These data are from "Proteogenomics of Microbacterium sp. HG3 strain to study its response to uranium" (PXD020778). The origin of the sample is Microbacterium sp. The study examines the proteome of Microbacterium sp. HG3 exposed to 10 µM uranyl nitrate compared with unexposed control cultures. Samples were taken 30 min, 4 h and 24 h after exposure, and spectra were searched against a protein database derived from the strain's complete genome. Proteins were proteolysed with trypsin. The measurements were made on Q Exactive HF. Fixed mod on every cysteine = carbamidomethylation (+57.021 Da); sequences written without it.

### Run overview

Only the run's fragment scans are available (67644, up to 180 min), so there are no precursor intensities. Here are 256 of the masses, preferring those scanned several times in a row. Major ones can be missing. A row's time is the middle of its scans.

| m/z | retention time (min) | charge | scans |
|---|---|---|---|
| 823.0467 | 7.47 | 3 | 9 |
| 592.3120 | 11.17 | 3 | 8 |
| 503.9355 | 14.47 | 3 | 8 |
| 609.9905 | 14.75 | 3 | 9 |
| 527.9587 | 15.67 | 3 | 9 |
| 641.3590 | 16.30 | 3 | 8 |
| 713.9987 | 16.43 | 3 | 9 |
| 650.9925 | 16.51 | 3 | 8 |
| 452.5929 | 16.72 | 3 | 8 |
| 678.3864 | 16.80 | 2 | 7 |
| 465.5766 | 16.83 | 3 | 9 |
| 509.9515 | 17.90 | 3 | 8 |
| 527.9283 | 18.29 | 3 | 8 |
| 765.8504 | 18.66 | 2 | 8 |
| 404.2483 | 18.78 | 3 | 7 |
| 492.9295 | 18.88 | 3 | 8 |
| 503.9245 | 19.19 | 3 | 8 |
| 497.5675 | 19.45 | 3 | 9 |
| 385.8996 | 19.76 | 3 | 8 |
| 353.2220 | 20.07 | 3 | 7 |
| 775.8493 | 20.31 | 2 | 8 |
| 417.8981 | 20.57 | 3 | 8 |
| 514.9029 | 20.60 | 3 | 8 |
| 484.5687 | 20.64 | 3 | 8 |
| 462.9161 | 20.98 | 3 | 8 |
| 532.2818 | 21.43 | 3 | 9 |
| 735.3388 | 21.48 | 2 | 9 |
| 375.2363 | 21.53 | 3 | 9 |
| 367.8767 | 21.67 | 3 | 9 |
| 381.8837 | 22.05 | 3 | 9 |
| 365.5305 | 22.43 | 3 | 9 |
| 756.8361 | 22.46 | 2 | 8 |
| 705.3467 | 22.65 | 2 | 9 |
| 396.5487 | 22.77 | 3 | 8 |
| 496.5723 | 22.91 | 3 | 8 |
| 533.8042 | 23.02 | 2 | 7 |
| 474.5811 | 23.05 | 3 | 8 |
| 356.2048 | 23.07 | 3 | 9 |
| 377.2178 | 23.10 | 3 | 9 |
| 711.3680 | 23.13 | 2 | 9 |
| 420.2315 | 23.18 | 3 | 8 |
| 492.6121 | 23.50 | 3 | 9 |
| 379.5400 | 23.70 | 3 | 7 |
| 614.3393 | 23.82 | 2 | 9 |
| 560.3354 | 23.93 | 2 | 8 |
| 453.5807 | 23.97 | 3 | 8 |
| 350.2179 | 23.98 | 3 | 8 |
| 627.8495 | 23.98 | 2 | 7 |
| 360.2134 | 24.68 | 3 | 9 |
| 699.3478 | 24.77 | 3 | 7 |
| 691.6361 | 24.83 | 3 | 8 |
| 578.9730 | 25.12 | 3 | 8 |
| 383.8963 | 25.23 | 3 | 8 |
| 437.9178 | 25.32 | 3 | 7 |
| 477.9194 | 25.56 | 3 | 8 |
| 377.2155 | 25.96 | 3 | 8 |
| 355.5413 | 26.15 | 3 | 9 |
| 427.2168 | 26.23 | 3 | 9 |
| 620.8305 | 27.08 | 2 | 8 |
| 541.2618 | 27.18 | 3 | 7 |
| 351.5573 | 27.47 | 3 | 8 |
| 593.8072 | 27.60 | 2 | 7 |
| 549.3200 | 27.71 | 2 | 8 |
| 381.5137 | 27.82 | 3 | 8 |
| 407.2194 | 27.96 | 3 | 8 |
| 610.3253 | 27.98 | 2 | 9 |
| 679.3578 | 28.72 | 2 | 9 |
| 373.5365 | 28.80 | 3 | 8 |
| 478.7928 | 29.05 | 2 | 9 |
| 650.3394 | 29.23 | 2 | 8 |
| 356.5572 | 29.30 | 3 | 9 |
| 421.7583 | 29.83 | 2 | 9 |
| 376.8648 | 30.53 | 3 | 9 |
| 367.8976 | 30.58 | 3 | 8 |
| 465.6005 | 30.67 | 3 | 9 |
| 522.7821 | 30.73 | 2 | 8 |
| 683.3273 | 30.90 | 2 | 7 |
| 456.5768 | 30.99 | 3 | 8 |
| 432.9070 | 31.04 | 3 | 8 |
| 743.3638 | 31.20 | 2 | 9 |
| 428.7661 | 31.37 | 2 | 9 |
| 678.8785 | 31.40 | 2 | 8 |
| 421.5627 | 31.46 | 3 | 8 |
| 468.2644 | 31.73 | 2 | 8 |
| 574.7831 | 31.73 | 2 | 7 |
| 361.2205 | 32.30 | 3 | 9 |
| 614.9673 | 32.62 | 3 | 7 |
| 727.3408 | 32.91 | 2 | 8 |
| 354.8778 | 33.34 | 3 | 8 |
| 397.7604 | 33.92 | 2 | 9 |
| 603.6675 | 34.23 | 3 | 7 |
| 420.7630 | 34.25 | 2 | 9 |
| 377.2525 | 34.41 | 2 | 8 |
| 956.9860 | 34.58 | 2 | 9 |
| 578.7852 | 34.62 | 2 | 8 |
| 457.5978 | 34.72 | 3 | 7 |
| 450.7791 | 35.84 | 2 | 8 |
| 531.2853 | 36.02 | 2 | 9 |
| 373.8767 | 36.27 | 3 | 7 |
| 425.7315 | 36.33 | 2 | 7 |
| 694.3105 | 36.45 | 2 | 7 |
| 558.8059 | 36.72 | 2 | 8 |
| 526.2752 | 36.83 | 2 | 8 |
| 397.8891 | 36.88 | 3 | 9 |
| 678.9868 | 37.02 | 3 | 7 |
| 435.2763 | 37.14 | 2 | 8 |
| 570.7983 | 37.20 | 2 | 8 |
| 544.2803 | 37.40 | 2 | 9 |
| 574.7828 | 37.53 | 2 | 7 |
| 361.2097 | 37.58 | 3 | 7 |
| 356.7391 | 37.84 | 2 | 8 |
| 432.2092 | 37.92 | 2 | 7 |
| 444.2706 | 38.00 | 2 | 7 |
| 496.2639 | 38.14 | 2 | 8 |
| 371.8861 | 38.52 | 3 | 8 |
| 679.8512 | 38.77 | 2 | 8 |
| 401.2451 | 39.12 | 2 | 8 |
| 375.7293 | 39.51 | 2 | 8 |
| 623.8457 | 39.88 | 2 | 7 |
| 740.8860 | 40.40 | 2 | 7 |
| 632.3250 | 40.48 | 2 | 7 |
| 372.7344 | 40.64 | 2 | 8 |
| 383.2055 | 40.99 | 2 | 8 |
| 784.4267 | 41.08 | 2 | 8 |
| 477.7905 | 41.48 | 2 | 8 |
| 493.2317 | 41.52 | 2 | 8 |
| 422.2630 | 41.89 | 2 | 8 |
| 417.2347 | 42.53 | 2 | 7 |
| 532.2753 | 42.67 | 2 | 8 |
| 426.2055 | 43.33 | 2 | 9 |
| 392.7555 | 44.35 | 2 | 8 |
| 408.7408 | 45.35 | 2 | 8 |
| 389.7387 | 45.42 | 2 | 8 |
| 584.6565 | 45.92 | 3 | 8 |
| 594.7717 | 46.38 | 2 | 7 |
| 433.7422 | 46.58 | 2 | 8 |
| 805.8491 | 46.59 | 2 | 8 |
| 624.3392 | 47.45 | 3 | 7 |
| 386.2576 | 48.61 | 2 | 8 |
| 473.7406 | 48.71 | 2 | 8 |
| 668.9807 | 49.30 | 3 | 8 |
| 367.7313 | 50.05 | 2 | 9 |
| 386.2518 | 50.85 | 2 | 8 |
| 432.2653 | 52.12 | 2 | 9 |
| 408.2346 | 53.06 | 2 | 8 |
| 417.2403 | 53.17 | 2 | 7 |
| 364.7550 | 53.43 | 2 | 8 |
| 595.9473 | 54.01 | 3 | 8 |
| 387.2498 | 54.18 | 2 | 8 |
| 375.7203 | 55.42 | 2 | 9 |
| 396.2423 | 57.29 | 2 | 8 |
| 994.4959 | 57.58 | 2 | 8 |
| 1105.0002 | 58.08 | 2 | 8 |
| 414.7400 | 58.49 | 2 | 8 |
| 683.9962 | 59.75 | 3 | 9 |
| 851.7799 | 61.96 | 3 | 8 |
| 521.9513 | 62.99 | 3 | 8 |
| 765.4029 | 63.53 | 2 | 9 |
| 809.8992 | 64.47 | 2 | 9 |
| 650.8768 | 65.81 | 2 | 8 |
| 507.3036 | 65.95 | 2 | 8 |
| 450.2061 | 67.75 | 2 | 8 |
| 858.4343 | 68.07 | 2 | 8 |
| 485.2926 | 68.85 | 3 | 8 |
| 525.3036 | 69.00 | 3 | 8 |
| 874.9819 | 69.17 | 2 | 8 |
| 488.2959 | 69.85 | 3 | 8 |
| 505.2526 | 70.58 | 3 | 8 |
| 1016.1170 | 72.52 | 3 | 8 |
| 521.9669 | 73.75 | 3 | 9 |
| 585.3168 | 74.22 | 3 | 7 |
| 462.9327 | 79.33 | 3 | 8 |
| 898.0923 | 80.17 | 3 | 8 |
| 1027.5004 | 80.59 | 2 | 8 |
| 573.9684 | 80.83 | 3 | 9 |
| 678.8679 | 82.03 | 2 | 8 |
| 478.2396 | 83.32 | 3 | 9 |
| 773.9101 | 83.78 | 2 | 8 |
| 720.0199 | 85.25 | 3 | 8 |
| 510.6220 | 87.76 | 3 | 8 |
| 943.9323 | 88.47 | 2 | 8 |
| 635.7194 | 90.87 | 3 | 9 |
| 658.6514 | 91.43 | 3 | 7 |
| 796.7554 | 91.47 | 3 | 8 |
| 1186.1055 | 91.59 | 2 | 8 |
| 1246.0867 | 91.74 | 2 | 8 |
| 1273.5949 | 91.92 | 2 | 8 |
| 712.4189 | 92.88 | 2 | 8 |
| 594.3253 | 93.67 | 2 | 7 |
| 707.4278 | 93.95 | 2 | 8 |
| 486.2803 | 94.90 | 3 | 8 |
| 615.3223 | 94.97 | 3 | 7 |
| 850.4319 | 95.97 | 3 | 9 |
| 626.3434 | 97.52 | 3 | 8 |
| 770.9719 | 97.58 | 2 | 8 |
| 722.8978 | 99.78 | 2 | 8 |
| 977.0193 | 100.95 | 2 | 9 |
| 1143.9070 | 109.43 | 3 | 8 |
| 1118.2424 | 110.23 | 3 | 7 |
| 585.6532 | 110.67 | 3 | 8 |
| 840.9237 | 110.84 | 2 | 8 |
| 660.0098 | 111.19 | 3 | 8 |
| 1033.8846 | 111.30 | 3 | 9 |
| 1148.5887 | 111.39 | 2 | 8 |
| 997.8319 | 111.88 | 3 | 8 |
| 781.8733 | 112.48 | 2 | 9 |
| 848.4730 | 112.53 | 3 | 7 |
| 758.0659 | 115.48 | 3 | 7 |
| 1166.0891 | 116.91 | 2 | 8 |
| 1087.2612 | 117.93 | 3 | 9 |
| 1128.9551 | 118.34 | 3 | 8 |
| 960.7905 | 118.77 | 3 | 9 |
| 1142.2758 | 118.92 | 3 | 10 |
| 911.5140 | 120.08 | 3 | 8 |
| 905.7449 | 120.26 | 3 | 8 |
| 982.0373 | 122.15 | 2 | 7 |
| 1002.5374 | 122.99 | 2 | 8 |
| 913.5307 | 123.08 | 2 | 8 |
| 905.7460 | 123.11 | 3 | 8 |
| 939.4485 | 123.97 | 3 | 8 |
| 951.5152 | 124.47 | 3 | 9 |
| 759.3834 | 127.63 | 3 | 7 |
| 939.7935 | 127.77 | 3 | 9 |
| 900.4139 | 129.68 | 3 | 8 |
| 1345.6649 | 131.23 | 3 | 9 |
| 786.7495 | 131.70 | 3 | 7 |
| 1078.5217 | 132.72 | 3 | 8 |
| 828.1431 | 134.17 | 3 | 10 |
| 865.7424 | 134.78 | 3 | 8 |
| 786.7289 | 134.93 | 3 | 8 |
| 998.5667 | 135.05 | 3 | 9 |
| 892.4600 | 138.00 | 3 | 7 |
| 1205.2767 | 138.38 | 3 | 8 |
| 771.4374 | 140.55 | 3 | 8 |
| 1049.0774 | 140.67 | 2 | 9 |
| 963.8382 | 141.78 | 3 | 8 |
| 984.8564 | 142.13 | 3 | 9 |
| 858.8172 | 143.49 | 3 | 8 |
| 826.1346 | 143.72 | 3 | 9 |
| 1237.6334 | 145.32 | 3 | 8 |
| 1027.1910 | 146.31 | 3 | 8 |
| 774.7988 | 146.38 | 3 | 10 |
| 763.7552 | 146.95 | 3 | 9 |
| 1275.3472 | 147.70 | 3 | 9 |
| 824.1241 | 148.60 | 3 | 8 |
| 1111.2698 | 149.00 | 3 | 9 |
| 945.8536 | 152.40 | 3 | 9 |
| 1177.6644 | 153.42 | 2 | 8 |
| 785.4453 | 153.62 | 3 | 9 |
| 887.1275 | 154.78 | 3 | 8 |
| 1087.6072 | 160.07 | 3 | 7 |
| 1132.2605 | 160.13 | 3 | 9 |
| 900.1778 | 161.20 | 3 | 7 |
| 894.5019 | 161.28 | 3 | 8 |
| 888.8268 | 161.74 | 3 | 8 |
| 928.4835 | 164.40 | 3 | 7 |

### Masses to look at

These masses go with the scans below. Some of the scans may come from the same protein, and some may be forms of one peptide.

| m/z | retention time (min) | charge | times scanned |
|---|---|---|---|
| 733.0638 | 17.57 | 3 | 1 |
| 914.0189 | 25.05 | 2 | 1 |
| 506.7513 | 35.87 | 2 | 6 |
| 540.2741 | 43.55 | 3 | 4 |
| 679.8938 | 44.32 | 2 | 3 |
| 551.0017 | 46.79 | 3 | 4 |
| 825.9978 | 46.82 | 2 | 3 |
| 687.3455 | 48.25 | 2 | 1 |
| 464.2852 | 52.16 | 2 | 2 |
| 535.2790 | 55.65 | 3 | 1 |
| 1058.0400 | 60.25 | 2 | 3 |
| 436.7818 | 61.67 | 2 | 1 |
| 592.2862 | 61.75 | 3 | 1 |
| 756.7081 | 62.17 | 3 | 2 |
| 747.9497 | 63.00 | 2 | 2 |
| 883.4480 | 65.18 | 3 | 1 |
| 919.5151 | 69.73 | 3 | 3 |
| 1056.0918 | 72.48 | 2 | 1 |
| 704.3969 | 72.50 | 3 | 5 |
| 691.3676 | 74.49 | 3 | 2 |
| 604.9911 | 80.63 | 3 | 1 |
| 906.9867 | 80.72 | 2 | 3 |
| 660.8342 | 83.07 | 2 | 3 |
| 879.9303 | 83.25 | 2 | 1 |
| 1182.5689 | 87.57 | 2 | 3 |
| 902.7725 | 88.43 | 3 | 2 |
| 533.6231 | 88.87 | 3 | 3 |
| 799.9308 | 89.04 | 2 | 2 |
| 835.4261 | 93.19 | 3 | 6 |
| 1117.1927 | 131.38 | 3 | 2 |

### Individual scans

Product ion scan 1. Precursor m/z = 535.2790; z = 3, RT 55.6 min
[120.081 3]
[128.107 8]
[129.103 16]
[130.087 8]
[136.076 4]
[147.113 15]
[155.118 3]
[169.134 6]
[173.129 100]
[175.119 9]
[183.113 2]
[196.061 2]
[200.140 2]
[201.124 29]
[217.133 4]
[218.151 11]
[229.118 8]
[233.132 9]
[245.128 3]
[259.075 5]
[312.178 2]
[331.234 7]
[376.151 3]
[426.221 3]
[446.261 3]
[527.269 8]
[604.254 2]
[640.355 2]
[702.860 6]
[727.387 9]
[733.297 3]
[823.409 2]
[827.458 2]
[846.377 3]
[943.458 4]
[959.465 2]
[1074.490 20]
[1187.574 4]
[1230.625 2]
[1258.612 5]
Proposed peptide: LYRNPPRGEGETSK (prob. 30%); VDADKTGAVCGLELR (prob. 20%)
The evidence is split between these peptides.
Peak labels under the best match:
y1 147.113
b3^2+ 217.133
y1-H2O 129.103
y1-NH3 130.087
y9-NH3 943.458
imm Y 136.076

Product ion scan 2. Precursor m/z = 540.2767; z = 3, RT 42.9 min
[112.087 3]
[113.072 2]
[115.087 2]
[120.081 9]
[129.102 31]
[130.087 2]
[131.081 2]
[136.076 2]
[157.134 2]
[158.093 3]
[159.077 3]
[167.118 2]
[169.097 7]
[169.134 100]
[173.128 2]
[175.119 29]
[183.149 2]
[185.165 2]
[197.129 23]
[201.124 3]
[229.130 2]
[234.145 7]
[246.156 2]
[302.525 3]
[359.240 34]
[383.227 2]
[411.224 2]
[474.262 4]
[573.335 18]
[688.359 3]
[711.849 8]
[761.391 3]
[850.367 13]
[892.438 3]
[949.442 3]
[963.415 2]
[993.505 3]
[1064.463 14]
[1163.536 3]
Proposed peptide: PVTGDRTGFDVDIAR (prob. 99%)
Peak labels:
y1 175.119
y2 246.156
y3 359.240
y4 474.262
y5 573.335
y6 688.359
y8 892.438
y9 993.505
y13^2+ 711.849
y14^2+ 761.391
b2 197.129
y1-NH3 158.093
y2-NH3 229.130
a2 169.134
internal-TG-CO 131.081
internal-TG 159.077
internal-VT-CO 173.128
internal-VT 201.124
imm R-NH3 112.087
imm F 120.081

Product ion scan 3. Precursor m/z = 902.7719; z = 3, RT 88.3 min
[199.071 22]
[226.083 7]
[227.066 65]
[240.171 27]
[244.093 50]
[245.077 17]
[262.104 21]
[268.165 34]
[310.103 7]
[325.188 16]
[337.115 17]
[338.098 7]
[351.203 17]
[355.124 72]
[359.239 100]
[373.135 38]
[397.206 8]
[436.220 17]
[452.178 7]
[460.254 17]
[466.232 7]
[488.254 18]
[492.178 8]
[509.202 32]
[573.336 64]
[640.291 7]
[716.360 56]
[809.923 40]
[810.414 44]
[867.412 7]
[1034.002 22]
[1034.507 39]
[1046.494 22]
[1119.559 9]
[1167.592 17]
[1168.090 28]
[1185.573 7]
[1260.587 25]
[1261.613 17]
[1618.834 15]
Proposed peptide: EDQPGLGYLDPVTGDRTGFDVDIAR (prob. 90%)
Peak labels:
y3 359.239
y5 573.336
y15 1618.834
y15^2+ 809.923
y16^2+ 867.412
y19^2+ 1034.002
y22^2+ 1167.592
b2 245.077
b3 373.135
b6 640.291
y9-H2O^2+ 488.254
b2-H2O 227.066
b3-H2O 355.124
b4-H2O 452.178
b5-H2O 509.202
internal-DQ 244.093
internal-PGL 268.165
internal-PGLG 325.188
y19^2+ isotope 1034.507
y22^2+ isotope 1168.090

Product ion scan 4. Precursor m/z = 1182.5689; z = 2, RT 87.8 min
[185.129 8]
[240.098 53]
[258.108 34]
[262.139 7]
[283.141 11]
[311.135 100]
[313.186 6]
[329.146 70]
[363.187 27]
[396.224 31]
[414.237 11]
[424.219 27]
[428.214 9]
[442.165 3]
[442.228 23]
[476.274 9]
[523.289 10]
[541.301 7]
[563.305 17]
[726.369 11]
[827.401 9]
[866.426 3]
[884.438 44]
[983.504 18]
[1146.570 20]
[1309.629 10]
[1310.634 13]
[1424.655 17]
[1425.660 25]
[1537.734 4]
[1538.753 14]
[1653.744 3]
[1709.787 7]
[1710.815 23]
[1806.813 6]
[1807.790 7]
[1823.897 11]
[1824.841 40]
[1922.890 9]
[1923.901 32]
Proposed peptide: EQAIVNGDIDYYVGTYSITDK (prob. 99%)
Peak labels:
y2 262.139
y3 363.187
y4 476.274
y5 563.305
y6 726.369
y8 884.438
y9 983.504
y10 1146.570
y11 1309.629
y12 1424.655
y15 1709.787
y17 1922.890
b2 258.108
b3 329.146
b4 442.228
b5 541.301
b8 827.401
b14 1537.734
y8-H2O 866.426
y16-NH3 1806.813
b2-H2O 240.098
b3-H2O 311.135
b4-H2O 424.219
b5-H2O 523.289
a4 414.237
internal-AI 185.129
internal-QAI 313.186
y11 isotope 1310.634
y12 isotope 1425.660

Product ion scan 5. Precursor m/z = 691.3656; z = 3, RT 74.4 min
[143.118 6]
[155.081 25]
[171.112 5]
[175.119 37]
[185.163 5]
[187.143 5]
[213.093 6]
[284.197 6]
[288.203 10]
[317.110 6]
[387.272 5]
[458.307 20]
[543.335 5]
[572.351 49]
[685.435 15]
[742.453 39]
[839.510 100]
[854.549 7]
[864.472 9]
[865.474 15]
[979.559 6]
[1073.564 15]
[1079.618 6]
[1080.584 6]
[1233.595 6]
Proposed peptide: MKIGILTSGGDCPGLNAVIR (prob. 90%)
Peak labels:
y1 175.119
y2 288.203
y3 387.272
y4 458.307
y5 572.351
y6 685.435
y7 742.453
y8 839.510
b5 543.335
b11 1073.564
b12 1233.595
internal-IG-CO 143.118
internal-PG 155.081
internal-IG 171.112
internal-IGI 284.197
internal-SGGD 317.110

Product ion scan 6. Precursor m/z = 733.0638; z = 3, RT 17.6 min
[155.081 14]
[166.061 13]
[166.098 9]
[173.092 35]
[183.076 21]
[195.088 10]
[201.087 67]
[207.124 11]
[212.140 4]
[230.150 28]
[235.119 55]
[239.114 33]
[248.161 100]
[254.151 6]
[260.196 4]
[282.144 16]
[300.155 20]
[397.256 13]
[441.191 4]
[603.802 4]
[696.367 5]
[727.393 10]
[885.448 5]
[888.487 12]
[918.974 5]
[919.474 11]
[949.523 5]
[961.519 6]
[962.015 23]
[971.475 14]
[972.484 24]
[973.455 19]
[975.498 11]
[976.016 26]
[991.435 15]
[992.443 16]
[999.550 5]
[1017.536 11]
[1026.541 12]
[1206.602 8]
Proposed peptide: EAVAEGKRPASGRPELMGITK (prob. 90%)
Peak labels:
y2 248.161
y8 888.487
y18^2+ 949.523
b2 201.087
b3 300.155
b18^2+ 918.974
y2-H2O 230.150
b2-H2O 183.076
b3-H2O 282.144
b20-NH3^2+ 1017.536
a2 173.092
parent-NH3^3+ 727.393
Likely interfering peptide: HTMAYLTGDPHSSTPSDHIK (3+, m/z 732.35): b2 239.114, y2 260.196, y3 397.256, b4 441.191, y6 696.367, y9 971.475

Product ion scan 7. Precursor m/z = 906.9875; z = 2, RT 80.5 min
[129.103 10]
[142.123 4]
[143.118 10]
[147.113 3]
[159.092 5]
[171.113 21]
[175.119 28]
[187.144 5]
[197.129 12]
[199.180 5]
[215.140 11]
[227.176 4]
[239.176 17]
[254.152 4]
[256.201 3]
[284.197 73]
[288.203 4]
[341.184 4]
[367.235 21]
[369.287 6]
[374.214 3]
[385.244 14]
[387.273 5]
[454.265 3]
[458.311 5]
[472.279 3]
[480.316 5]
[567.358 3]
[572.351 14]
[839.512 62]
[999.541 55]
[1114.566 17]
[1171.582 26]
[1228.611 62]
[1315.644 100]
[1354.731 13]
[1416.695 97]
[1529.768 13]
Relative to scan 5, the neutral mass is about 259.11 Da lighter. Shared peaks include scan 5's y1, y2, y3, y4, y5 and y8.
Proposed peptide: IGILTSGGDCPGLNAVIR (prob. 99%)
Peak labels:
y1 175.119
y2 288.203
y3 387.273
y4 458.311
y5 572.351
y8 839.512
y9 999.541
y10 1114.566
y11 1171.582
y12 1228.611
y13 1315.644
y14 1416.695
y15 1529.768
b2 171.113
b3 284.197
b5-H2O 480.316
b6-H2O 567.358
a2 143.118
a3 256.201
internal-LT-CO 187.144
internal-LT-H2O 197.129
internal-IL-CO 199.180
internal-LT 215.140
internal-IL 227.176
internal-GILT 385.244

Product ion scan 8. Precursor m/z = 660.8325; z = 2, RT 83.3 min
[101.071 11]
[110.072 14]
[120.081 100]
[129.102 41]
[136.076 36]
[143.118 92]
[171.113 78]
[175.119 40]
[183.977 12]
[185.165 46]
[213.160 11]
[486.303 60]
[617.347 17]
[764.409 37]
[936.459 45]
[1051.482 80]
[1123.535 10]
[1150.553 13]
Proposed peptide: GLVDGDFMPLTR (prob. 99%)
Peak labels:
y1 175.119
y4 486.303
y5 617.347
y6 764.409
y8 936.459
y9 1051.482
y10 1150.553
b2 171.113
a2 143.118
internal-LV-CO 185.165
internal-LV 213.160
imm F 120.081

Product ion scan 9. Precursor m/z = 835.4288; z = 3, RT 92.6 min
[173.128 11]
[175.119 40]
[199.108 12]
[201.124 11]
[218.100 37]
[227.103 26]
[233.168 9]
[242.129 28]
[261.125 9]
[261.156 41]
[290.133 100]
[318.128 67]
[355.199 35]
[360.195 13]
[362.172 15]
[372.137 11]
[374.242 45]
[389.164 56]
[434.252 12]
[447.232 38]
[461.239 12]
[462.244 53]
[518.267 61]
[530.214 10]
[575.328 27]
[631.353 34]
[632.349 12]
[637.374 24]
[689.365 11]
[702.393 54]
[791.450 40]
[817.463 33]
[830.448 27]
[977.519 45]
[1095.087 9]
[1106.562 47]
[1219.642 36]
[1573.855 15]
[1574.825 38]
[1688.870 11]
Proposed peptide: WMAASLGVDPEKIEFQAIASANR (prob. 99%)
Peak labels:
y1 175.119
y3 360.195
y4 447.232
y5 518.267
y6 631.353
y7 702.393
y8 830.448
y9 977.519
y10 1106.562
y11 1219.642
y14 1573.855
y15 1688.870
b2 318.128
b3 389.164
a2 290.133
internal-SL-CO 173.128
internal-PE-CO 199.108
internal-SL 201.124
internal-PE 227.103
internal-PEK 355.199

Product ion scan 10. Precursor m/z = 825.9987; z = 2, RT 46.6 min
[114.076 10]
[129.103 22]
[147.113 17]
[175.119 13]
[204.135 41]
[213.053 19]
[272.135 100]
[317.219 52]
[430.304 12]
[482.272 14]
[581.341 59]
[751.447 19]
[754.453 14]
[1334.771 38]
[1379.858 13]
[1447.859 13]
Proposed peptide: RDPLVGLKENVIIGK (prob. 99%)
Peak labels:
y1 147.113
y2 204.135
y3 317.219
y4 430.304
y13 1379.858
b2 272.135
b4 482.272
b5 581.341
b7 751.447
b12 1334.771
b13 1447.859
y1-H2O 129.103
y7-H2O 754.453

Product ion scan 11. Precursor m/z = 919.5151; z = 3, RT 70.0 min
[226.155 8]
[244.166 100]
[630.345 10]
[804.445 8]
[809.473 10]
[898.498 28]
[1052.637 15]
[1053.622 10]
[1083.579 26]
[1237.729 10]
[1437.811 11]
Proposed peptide: RATLLVEDGQHVTVGQPILVGTLDPK (prob. 90%)
Peak labels:
y2 244.166
y6 630.345
y10 1052.637
b8 898.498
b10 1083.579
y2-H2O 226.155

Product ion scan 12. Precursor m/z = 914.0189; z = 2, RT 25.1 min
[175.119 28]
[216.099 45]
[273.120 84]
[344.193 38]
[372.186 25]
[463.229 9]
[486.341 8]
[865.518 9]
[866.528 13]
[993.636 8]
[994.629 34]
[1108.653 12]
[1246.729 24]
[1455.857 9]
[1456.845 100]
Proposed peptide: SQGVPIHDKHIEVIVR (prob. 99%)
Peak labels:
y1 175.119
y4 486.341
y7 865.518
y8 993.636
y9 1108.653
y12 1455.857
b2 216.099
b3 273.120
b4 372.186
a4 344.193
internal-PIHD 463.229

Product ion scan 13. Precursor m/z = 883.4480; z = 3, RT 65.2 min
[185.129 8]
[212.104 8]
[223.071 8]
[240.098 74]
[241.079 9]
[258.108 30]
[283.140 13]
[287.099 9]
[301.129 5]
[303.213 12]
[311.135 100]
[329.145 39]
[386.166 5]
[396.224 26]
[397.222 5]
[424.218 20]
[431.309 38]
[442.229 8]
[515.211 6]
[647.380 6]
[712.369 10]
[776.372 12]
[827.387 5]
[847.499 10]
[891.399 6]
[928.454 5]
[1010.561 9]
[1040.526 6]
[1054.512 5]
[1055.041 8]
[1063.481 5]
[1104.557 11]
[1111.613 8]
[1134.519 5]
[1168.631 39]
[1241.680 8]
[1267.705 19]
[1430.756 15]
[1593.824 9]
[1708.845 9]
Compared with scan 4, the neutral mass is about 284.20 Da heavier. The peaks in common include scan 4's b2, b3, b4 and b8. Moved by the same mass: scan 4's y3 to 647.380 (y5 here), y5 to 847.499 (y7 here), y6 to 1010.561 (y8 here), y8 to 1168.631 (y10 here), y9 to 1267.705 (y11 here).
Proposed peptide: EQAIVNGDIDYYVGTYSITDKRK (prob. 99%)
Peak labels:
y2 303.213
y3 431.309
y5 647.380
y7 847.499
y8 1010.561
y9 1111.613
y10 1168.631
y11 1267.705
y12 1430.756
y13 1593.824
y14 1708.845
y18^2+ 1054.512
b2 258.108
b3 329.145
b4 442.229
b8 827.387
b2-H2O 240.098
b2-NH3 241.079
b3-H2O 311.135
b4-H2O 424.218
internal-AI 185.129
internal-NGD 287.099
internal-VNGD 386.166

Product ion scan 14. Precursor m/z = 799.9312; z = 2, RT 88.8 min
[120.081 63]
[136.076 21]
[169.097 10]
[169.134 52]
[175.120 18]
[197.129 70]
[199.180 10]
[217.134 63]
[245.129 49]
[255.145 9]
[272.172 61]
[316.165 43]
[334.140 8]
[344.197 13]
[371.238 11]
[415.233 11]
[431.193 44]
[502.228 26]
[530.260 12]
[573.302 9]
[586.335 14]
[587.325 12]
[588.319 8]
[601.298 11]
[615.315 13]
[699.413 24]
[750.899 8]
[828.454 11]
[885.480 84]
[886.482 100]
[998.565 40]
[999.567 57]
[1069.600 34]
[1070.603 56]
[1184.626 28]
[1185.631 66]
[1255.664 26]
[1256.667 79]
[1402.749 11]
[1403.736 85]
Proposed peptide: VPFADALGELNTVPR (prob. 99%)
Peak labels:
y1 175.120
y2 272.172
y3 371.238
y5 586.335
y6 699.413
y7 828.454
y8 885.480
y9 998.565
y10 1069.600
y11 1184.626
y12 1255.664
y13 1402.749
b2 197.129
b3 344.197
b4 415.233
b5 530.260
b6 601.298
y2-NH3 255.145
a2 169.134
a6 573.302
internal-PF-CO 217.134
internal-PF 245.129
internal-PFA 316.165
internal-FAD 334.140
internal-PFAD 431.193
internal-PFADA 502.228
internal-PFADAL 615.315
imm F 120.081

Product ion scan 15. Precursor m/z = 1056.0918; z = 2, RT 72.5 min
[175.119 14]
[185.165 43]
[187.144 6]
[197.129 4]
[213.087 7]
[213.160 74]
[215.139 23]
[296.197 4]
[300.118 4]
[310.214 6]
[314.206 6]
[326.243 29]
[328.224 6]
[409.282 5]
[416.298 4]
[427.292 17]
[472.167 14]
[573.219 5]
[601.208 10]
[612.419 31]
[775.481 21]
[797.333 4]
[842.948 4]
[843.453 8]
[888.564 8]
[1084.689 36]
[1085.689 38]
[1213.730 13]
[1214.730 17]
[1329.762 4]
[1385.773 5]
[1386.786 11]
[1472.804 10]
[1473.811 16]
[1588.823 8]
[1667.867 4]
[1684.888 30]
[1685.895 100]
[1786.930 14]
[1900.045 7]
Proposed peptide: VILTPDSGDEPVIYPVLKR (prob. 99%)
Peak labels:
y1 175.119
y3 416.298
y5 612.419
y6 775.481
y7 888.564
y9 1084.689
y10 1213.730
y12 1385.773
y13 1472.804
y15 1684.888
y15^2+ 842.948
b2 213.160
b3 326.243
b4 427.292
y15-NH3 1667.867
b4-H2O 409.282
a2 185.165
internal-LT-CO 187.144
internal-PV 197.129
internal-PD 213.087
internal-LT 215.139
internal-PDS 300.118
internal-PVI 310.214
internal-ILT 328.224
internal-PDSGD 472.167
internal-PDSGDE 601.208
y15^2+ isotope 843.453
y9 isotope 1085.689
y10 isotope 1214.730
y13 isotope 1473.811

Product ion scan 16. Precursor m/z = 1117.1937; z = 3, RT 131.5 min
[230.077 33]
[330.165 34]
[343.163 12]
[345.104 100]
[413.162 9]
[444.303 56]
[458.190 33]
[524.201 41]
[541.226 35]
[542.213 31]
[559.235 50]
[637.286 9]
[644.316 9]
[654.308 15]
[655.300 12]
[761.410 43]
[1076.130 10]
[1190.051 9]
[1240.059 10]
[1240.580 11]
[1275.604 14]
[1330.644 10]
Proposed peptide: TIDNDLQATDYSFGFDTAVNIATDAMDRLR (prob. 60%)
Peak labels:
y3 444.303
y6 761.410
y23^2+ 1275.604
b3 330.165
b5 559.235
b5-H2O 541.226
b5-NH3 542.213
b6-H2O 654.308
b6-NH3 655.300
internal-DN 230.077
internal-IDN 343.163
internal-DND 345.104
internal-IDND 458.190

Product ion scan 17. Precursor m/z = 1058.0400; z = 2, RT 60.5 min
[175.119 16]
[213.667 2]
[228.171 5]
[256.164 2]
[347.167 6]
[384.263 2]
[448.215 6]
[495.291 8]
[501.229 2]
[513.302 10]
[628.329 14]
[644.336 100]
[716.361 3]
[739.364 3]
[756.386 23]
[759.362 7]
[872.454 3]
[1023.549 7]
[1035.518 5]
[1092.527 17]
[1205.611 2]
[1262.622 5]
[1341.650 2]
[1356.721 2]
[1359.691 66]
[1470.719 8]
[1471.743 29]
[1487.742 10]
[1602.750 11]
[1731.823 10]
Proposed peptide: VGVKEDQPGLGYLDPVTGDR (prob. 99%)
Peak labels:
y1 175.119
y3 347.167
y4 448.215
y6 644.336
y7 759.362
y8 872.454
y9 1035.518
y10 1092.527
y11 1205.611
y12 1262.622
y13 1359.691
y14 1487.742
y15 1602.750
y16 1731.823
b3 256.164
b4 384.263
b5 513.302
b6 628.329
b7 756.386
b10 1023.549
b13 1356.721
b14 1471.743
y14-NH3 1470.719
b5-H2O 495.291
b7-NH3 739.364
a3 228.171
internal-KEDQ 501.229

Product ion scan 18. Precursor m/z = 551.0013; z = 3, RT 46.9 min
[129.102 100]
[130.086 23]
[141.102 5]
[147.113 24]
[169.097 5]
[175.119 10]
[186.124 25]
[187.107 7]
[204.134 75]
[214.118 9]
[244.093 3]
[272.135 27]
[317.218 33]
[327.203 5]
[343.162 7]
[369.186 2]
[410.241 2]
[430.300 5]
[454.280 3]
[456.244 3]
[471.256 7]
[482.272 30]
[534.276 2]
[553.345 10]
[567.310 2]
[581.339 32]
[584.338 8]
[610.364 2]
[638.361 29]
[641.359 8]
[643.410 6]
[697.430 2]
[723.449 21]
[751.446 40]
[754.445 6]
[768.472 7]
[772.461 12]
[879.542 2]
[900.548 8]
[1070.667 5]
Same neutral mass as scan 10, in a different charge state and at about the same time. The peaks in common include scan 10's b2, b4, b5, b7, y1, y2, y3 and y4.
Proposed peptide: RDPLVGLKENVIIGK (prob. 99%)
Peak labels:
y1 147.113
y2 204.134
y3 317.218
y4 430.300
y6 643.410
y7 772.461
y8 900.548
b2 272.135
b3 369.186
b4 482.272
b5 581.339
b6 638.361
b7 751.446
b8 879.542
y1-H2O 129.102
y1-NH3 130.086
y2-H2O 186.124
y2-NH3 187.107
y7-H2O 754.445
a4 454.280
a5 553.345
a6 610.364
a7 723.449
internal-NV 214.118
internal-EN 244.093
internal-NVI 327.203
internal-ENV 343.162
internal-ENVI 456.244
internal-KENV 471.256

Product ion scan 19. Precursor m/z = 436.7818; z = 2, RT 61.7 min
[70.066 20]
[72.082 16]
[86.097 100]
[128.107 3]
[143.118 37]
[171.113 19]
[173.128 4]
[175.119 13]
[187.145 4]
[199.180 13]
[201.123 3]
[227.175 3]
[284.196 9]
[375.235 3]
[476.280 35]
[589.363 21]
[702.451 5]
Proposed peptide: GLLLTSLR (prob. 95%)
Peak labels:
y1 175.119
y3 375.235
y4 476.280
y5 589.363
y6 702.451
b2 171.113
b3 284.196
a2 143.118
internal-SL-CO 173.128
internal-LL-CO 199.180
internal-SL 201.123
internal-LL 227.175
imm L/I 86.097

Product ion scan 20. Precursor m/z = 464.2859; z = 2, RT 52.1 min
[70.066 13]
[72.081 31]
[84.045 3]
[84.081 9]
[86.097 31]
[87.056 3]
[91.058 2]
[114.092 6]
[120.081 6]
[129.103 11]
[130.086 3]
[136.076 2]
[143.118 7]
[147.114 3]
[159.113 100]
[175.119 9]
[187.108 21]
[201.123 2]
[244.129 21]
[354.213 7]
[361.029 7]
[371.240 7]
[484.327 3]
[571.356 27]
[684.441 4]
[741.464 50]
Proposed peptide: SVGLSLPVR (prob. 99%)
Peak labels:
y1 175.119
y3 371.240
y4 484.327
y5 571.356
y6 684.441
y7 741.464
b2 187.108
b3 244.129
y3-NH3 354.213
a2 159.113
internal-LS 201.123
imm P 70.066
imm V 72.081
imm L/I 86.097

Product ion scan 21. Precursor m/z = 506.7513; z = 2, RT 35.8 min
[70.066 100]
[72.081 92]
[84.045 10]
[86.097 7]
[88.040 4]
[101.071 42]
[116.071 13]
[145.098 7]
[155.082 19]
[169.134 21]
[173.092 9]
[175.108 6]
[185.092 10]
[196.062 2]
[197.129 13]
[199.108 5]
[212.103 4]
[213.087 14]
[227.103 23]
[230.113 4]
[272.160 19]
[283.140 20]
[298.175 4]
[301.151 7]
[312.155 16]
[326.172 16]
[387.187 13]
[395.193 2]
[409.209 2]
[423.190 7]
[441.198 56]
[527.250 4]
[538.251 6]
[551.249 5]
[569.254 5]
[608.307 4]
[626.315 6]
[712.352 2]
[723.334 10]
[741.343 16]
Proposed peptide: ATQPEVDPVG (prob. 99%)
Peak labels:
y2 175.108
y3 272.160
y4 387.187
y7 712.352
b2 173.092
b3 301.151
b5 527.250
b6 626.315
b7 741.343
b2-H2O 155.082
b3-H2O 283.140
b6-H2O 608.307
b7-H2O 723.334
a2 145.098
internal-PV-CO 169.134
internal-DP-CO 185.092
internal-PV 197.129
internal-PE-CO 199.108
internal-TQ-H2O 212.103
internal-DP 213.087
internal-PE 227.103
internal-TQ 230.113
internal-VDP 312.155
internal-PEV 326.172
internal-PEVD 441.198
internal-PEVDP 538.251
imm P 70.066
imm V 72.081
imm E-H2O 84.045
imm D 88.040
imm Q 101.071

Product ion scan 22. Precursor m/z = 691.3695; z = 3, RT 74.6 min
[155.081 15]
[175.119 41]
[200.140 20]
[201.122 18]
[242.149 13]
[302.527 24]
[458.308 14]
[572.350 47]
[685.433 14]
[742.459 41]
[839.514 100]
The same precursor as scan 5 and at about the same time. Recurring here: that scan's y1, y4, y5, y6, y7 and y8.
Proposed peptide: MKIGILTSGGDCPGLNAVIR (prob. 90%)
Peak labels:
y1 175.119
y4 458.308
y5 572.350
y6 685.433
y7 742.459
y8 839.514
internal-PG 155.081

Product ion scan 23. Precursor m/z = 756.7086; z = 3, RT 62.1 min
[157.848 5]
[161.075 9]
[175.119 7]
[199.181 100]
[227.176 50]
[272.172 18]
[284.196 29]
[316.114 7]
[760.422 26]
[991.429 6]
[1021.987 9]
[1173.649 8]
Proposed peptide: LLGMDEAYSDKGLDAFNRPR (prob. 90%)
Peak labels:
y1 175.119
y2 272.172
y6 760.422
y10 1173.649
b2 227.176
b3 284.196
a2 199.181
internal-DEA 316.114

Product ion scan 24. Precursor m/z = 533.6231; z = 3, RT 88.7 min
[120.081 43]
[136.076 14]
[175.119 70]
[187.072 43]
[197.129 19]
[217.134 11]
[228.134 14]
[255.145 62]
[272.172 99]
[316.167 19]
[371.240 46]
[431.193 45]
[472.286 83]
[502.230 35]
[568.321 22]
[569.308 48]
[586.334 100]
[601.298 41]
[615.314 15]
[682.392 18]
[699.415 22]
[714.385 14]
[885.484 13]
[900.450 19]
Same neutral mass as scan 14, in a different charge state and at about the same time. Recurring here: that scan's b2, b6, y1, y2, y3, y5, y6 and y8.
Proposed peptide: VPFADALGELNTVPR (prob. 99%)
Peak labels:
y1 175.119
y2 272.172
y3 371.240
y4 472.286
y5 586.334
y6 699.415
y8 885.484
b2 197.129
b6 601.298
b7 714.385
b9 900.450
y2-NH3 255.145
y4-NH3^2+ 228.134
y5-H2O 568.321
y5-NH3 569.308
y6-NH3 682.392
internal-AD 187.072
internal-PFA 316.167
internal-PFAD 431.193
internal-PFADA 502.230
internal-PFADAL 615.314
imm F 120.081

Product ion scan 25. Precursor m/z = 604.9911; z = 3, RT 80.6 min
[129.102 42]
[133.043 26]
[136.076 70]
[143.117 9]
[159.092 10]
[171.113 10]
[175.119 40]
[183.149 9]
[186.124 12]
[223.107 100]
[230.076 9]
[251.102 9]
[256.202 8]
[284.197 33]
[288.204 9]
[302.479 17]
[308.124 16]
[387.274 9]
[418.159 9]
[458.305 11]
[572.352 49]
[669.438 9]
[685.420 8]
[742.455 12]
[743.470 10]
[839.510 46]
The same neutral mass as scan 7, at another charge and at about the same time. The peaks in common include that scan's b2, b3, y1, y2, y3, y4, y5 and y8.
Proposed peptide: IGILTSGGDCPGLNAVIR (prob. 99%)
Peak labels:
y1 175.119
y2 288.204
y3 387.274
y4 458.305
y5 572.352
y7 742.455
y8 839.510
b2 171.113
b3 284.197
a2 143.117
a3 256.202
internal-GGD 230.076
imm C(cam) 133.043

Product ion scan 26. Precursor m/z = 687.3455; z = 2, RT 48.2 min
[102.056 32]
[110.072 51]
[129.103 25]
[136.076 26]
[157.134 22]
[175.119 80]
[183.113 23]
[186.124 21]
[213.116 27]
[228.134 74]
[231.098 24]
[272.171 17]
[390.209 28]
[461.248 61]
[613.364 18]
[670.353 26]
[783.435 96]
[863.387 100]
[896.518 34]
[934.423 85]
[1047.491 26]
Proposed peptide: unassigned
Seems to contain ions of: IERLEAAITEAGSEEAGSAR (3+, m/z 687.35): y1 175.119, y4 390.209, y5 461.248, b7 783.435, y9 863.387, b8 896.518, y10 934.423

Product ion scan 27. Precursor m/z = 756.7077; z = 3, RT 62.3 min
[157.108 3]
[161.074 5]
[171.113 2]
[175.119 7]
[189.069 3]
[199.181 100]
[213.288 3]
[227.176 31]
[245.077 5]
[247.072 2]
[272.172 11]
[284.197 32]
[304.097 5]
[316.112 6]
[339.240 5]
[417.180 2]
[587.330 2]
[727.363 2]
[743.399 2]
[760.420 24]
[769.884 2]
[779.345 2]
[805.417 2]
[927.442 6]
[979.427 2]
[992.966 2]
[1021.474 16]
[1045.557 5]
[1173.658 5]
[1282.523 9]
The same precursor as scan 23 and at about the same time. Shared peaks include that scan's b2, b3, y1, y2, y6 and y10.
Proposed peptide: LLGMDEAYSDKGLDAFNRPR (prob. 99%)
Peak labels:
y1 175.119
y2 272.172
y6 760.420
y9 1045.557
y10 1173.658
y10^2+ 587.330
y13^2+ 769.884
y14^2+ 805.417
y16^2+ 927.442
y17^2+ 992.966
y18^2+ 1021.474
b2 227.176
b3 284.197
y1-H2O 157.108
y6-NH3 743.399
a2 199.181
internal-GM-CO 161.074
internal-LG 171.113
internal-GM 189.069
internal-DE 245.077
internal-GMD 304.097
internal-DEA 316.112
internal-LGMD 417.180

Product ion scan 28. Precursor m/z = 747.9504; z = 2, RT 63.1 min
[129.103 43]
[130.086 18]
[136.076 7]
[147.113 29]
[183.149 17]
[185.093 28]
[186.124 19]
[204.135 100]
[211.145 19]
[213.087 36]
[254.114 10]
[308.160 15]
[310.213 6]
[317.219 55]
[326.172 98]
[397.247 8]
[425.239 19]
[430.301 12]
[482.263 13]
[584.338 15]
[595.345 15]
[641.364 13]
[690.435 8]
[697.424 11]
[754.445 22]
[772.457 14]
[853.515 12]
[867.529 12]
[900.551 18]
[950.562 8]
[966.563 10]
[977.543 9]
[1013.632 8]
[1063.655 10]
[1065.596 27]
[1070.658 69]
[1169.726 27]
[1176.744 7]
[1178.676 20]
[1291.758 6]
Compared with scan 18, this peptide measures about 156.10 Da lighter. Recurring here: scan 18's y1, y2, y3, y4, y7 and y8. Moved by the same mass: that scan's b3 to 213.087 (b2 here), b4 to 326.172 (b3 here), b5 to 425.239 (b4 here), b6 to 482.263 (b5 here), b7 to 595.345 (b6 here).
Proposed peptide: DPLVGLKENVIIGK (prob. 99%)
Peak labels:
y1 147.113
y2 204.135
y3 317.219
y4 430.301
y7 772.457
y8 900.551
y9 1013.632
y10 1070.658
y11 1169.726
y13^2+ 690.435
b2 213.087
b3 326.172
b4 425.239
b5 482.263
b6 595.345
b10 1065.596
b11 1178.676
b12 1291.758
y1-H2O 129.103
y1-NH3 130.086
y2-H2O 186.124
y7-H2O 754.445
b3-H2O 308.160
a2 185.093
a4 397.247
internal-PL-CO 183.149
internal-PL 211.145
internal-PLV 310.213

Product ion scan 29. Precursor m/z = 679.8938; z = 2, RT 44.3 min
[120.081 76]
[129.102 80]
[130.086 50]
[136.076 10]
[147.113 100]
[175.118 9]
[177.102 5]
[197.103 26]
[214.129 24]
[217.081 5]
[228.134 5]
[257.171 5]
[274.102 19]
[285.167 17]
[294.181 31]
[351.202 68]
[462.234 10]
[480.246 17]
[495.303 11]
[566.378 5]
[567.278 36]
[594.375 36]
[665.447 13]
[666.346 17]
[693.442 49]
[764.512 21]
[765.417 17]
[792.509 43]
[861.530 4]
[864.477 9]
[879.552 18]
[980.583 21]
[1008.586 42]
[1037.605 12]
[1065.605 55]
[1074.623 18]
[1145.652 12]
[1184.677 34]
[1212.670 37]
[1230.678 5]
Proposed peptide: GRAPLVVVSEGFK (prob. 99%)
Peak labels:
y1 147.113
y2 294.181
y3 351.202
y4 480.246
y5 567.278
y6 666.346
y7 765.417
y8 864.477
y10 1074.623
y11 1145.652
b2 214.129
b3 285.167
b5 495.303
b6 594.375
b7 693.442
b8 792.509
b10 1008.586
b11 1065.605
b12 1212.670
y1-H2O 129.102
y1-NH3 130.086
y4-H2O 462.234
b2-NH3 197.103
b9-H2O 861.530
a3 257.171
a6 566.378
a7 665.447
a8 764.512
a10 980.583
a11 1037.605
a12 1184.677
internal-SE 217.081
internal-SEG 274.102
imm F 120.081

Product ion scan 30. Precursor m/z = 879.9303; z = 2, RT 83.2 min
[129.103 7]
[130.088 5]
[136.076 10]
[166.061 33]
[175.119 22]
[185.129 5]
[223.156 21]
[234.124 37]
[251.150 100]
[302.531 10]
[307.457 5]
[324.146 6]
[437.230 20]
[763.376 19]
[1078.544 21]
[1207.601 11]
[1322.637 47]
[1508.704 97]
Proposed peptide: LHWDETTLAEMVSAR (prob. 90%)
Peak labels:
y1 175.119
y7 763.376
y11 1207.601
y12 1322.637
y13 1508.704
b2 251.150
b3 437.230
a2 223.156
internal-LA 185.129
internal-HW 324.146

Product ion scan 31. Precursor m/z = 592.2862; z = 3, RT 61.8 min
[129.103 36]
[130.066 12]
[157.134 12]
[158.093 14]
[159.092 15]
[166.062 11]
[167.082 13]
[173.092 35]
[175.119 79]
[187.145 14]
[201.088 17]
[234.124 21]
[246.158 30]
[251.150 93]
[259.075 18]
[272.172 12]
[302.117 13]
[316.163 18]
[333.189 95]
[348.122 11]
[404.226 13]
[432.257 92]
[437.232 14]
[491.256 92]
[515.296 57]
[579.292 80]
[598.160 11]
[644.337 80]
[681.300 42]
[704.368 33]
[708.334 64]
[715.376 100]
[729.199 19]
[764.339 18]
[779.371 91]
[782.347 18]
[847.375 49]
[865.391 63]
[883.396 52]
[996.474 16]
Compared with scan 30, the neutral mass is about 15.99 Da heavier. Recurring here: that scan's b2, b3 and y1. Moved by the same mass: that scan's y7 to 779.371.
Proposed peptide: LHWDETTLAEM[Oxidation]VSAR (prob. 99%)
Peak labels:
y1 175.119
y2 246.158
y3 333.189
y4 432.257
y5 579.292
y6 708.334
y7 779.371
b2 251.150
b3 437.232
b5 681.300
b6 782.347
b7 883.396
b8 996.474
y1-NH3 158.093
y3-NH3 316.163
y5-CH4SO 515.296
y6-CH4SO 644.337
y7-CH4SO 715.376
b6-H2O 764.339
b7-H2O 865.391
internal-AE-CO 173.092
internal-AE 201.088
internal-AEM[Oxidation] 348.122
imm W 159.092

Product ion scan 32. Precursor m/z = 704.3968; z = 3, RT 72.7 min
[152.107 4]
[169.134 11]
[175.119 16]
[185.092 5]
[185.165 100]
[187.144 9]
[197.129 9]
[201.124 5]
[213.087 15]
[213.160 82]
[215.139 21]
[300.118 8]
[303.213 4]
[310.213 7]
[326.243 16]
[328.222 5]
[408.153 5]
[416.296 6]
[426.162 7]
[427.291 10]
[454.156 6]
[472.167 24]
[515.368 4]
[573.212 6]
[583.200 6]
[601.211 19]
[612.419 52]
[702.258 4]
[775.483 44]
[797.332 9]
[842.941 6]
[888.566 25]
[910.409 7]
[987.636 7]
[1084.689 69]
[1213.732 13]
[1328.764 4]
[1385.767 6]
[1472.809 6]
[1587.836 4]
The same neutral mass as scan 15, in a different charge state and at about the same time. Recurring here: that scan's y5, y6, y7, y9, y10, y12, y13 and y15^2+.
Proposed peptide: VILTPDSGDEPVIYPVLKR (prob. 99%)
Peak labels:
y1 175.119
y2 303.213
y3 416.296
y4 515.368
y5 612.419
y6 775.483
y7 888.566
y8 987.636
y9 1084.689
y10 1213.732
y11 1328.764
y12 1385.767
y13 1472.809
y14 1587.836
y15^2+ 842.941
b2 213.160
b3 326.243
b4 427.291
a2 185.165
internal-PV-CO 169.134
internal-PD-CO 185.092
internal-LT-CO 187.144
internal-PV 197.129
internal-PD 213.087
internal-LT 215.139
internal-PDS 300.118
internal-PVI 310.213
internal-ILT 328.222
internal-PDSGD 472.167
internal-PDSGDE 601.211

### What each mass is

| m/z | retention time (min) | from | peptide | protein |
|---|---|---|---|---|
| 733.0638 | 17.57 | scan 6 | EAVAEGKRPASGRPELMGITK | rpoC |
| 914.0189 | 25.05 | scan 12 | SQGVPIHDKHIEVIVR | rpoC |
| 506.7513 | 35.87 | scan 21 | ATQPEVDPVG | Glutamate ABC transporter substrate-binding protein (A0ACD4BA15) |
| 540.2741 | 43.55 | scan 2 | PVTGDRTGFDVDIAR | Glutamate ABC transporter substrate-binding protein (A0ACD4BA15) |
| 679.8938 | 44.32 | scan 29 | GRAPLVVVSEGFK | 6-phosphofructokinase (A0ACD4B289) |
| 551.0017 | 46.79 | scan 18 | RDPLVGLKENVIIGK | rpoC |
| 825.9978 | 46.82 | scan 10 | RDPLVGLKENVIIGK | rpoC |
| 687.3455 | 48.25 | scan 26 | no label | - |
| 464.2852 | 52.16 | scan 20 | SVGLSLPVR | - |
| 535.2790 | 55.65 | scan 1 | LYRNPPRGEGETSK (only a guess) | - |
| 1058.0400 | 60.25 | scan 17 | VGVKEDQPGLGYLDPVTGDR | Glutamate ABC transporter substrate-binding protein (A0ACD4BA15) |
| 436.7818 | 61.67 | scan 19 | GLLLTSLR | - |
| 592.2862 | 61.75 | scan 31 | LHWDETTLAEM[Oxidation]VSAR | - |
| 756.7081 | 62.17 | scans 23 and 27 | LLGMDEAYSDKGLDAFNRPR | 6-phosphofructokinase (A0ACD4B289) |
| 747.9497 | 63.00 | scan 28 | DPLVGLKENVIIGK | rpoC |
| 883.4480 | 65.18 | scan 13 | EQAIVNGDIDYYVGTYSITDKRK | Glutamate ABC transporter substrate-binding protein (A0ACD4BA15) |
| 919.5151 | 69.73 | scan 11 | RATLLVEDGQHVTVGQPILVGTLDPK | rpoC |
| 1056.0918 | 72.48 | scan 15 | VILTPDSGDEPVIYPVLKR | rpoC |
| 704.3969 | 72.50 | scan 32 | VILTPDSGDEPVIYPVLKR | rpoC |
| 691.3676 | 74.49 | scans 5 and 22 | MKIGILTSGGDCPGLNAVIR | 6-phosphofructokinase (A0ACD4B289) |
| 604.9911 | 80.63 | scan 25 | IGILTSGGDCPGLNAVIR | 6-phosphofructokinase (A0ACD4B289) |
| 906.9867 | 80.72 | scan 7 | IGILTSGGDCPGLNAVIR | 6-phosphofructokinase (A0ACD4B289) |
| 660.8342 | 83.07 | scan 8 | GLVDGDFMPLTR | 6-phosphofructokinase (A0ACD4B289) |
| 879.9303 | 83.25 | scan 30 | LHWDETTLAEMVSAR | - |
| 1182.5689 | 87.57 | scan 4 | EQAIVNGDIDYYVGTYSITDK | Glutamate ABC transporter substrate-binding protein (A0ACD4BA15) |
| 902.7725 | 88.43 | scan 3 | EDQPGLGYLDPVTGDRTGFDVDIAR | Glutamate ABC transporter substrate-binding protein (A0ACD4BA15) |
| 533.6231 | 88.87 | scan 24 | VPFADALGELNTVPR | 6-phosphofructokinase (A0ACD4B289) |
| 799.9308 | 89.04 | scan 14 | VPFADALGELNTVPR | 6-phosphofructokinase (A0ACD4B289) |
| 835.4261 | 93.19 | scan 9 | WMAASLGVDPEKIEFQAIASANR | Glutamate ABC transporter substrate-binding protein (A0ACD4BA15) |
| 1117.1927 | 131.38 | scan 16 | TIDNDLQATDYSFGFDTAVNIATDAMDRLR (uncertain) | 6-phosphofructokinase (A0ACD4B289), if the peptide is right |

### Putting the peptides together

- Scans 2, 3, 4, 9, 13, 17 and 21: 7 peptides of Glutamate ABC transporter substrate-binding protein (NMQ05_06635, A0ACD4BA15, Microbacterium maritypicum). These scans cover residues 73-147 and 296-305 of its 305 residues.
- Scans 5, 7, 8, 14, 22, 23, 24, 25, 27 and 29: 6 peptides of 6-phosphofructokinase (NMQ05_10515, A0ACD4B289, Microbacterium maritypicum). These scans cover residues 1-20, 43-54, 213-245 and 317-331 of its 342 residues. Scan 16 may belong here too.
- Scans 6, 10, 11, 12, 15, 18, 28 and 32: 6 peptides of DNA-directed RNA polymerase subunit beta' (rpoC, A0AAJ5VCT3, Microbacterium maritypicum). These scans cover residues 1049-1092, 1117-1132, 1165-1185 and 1215-1229 of its 1291 residues.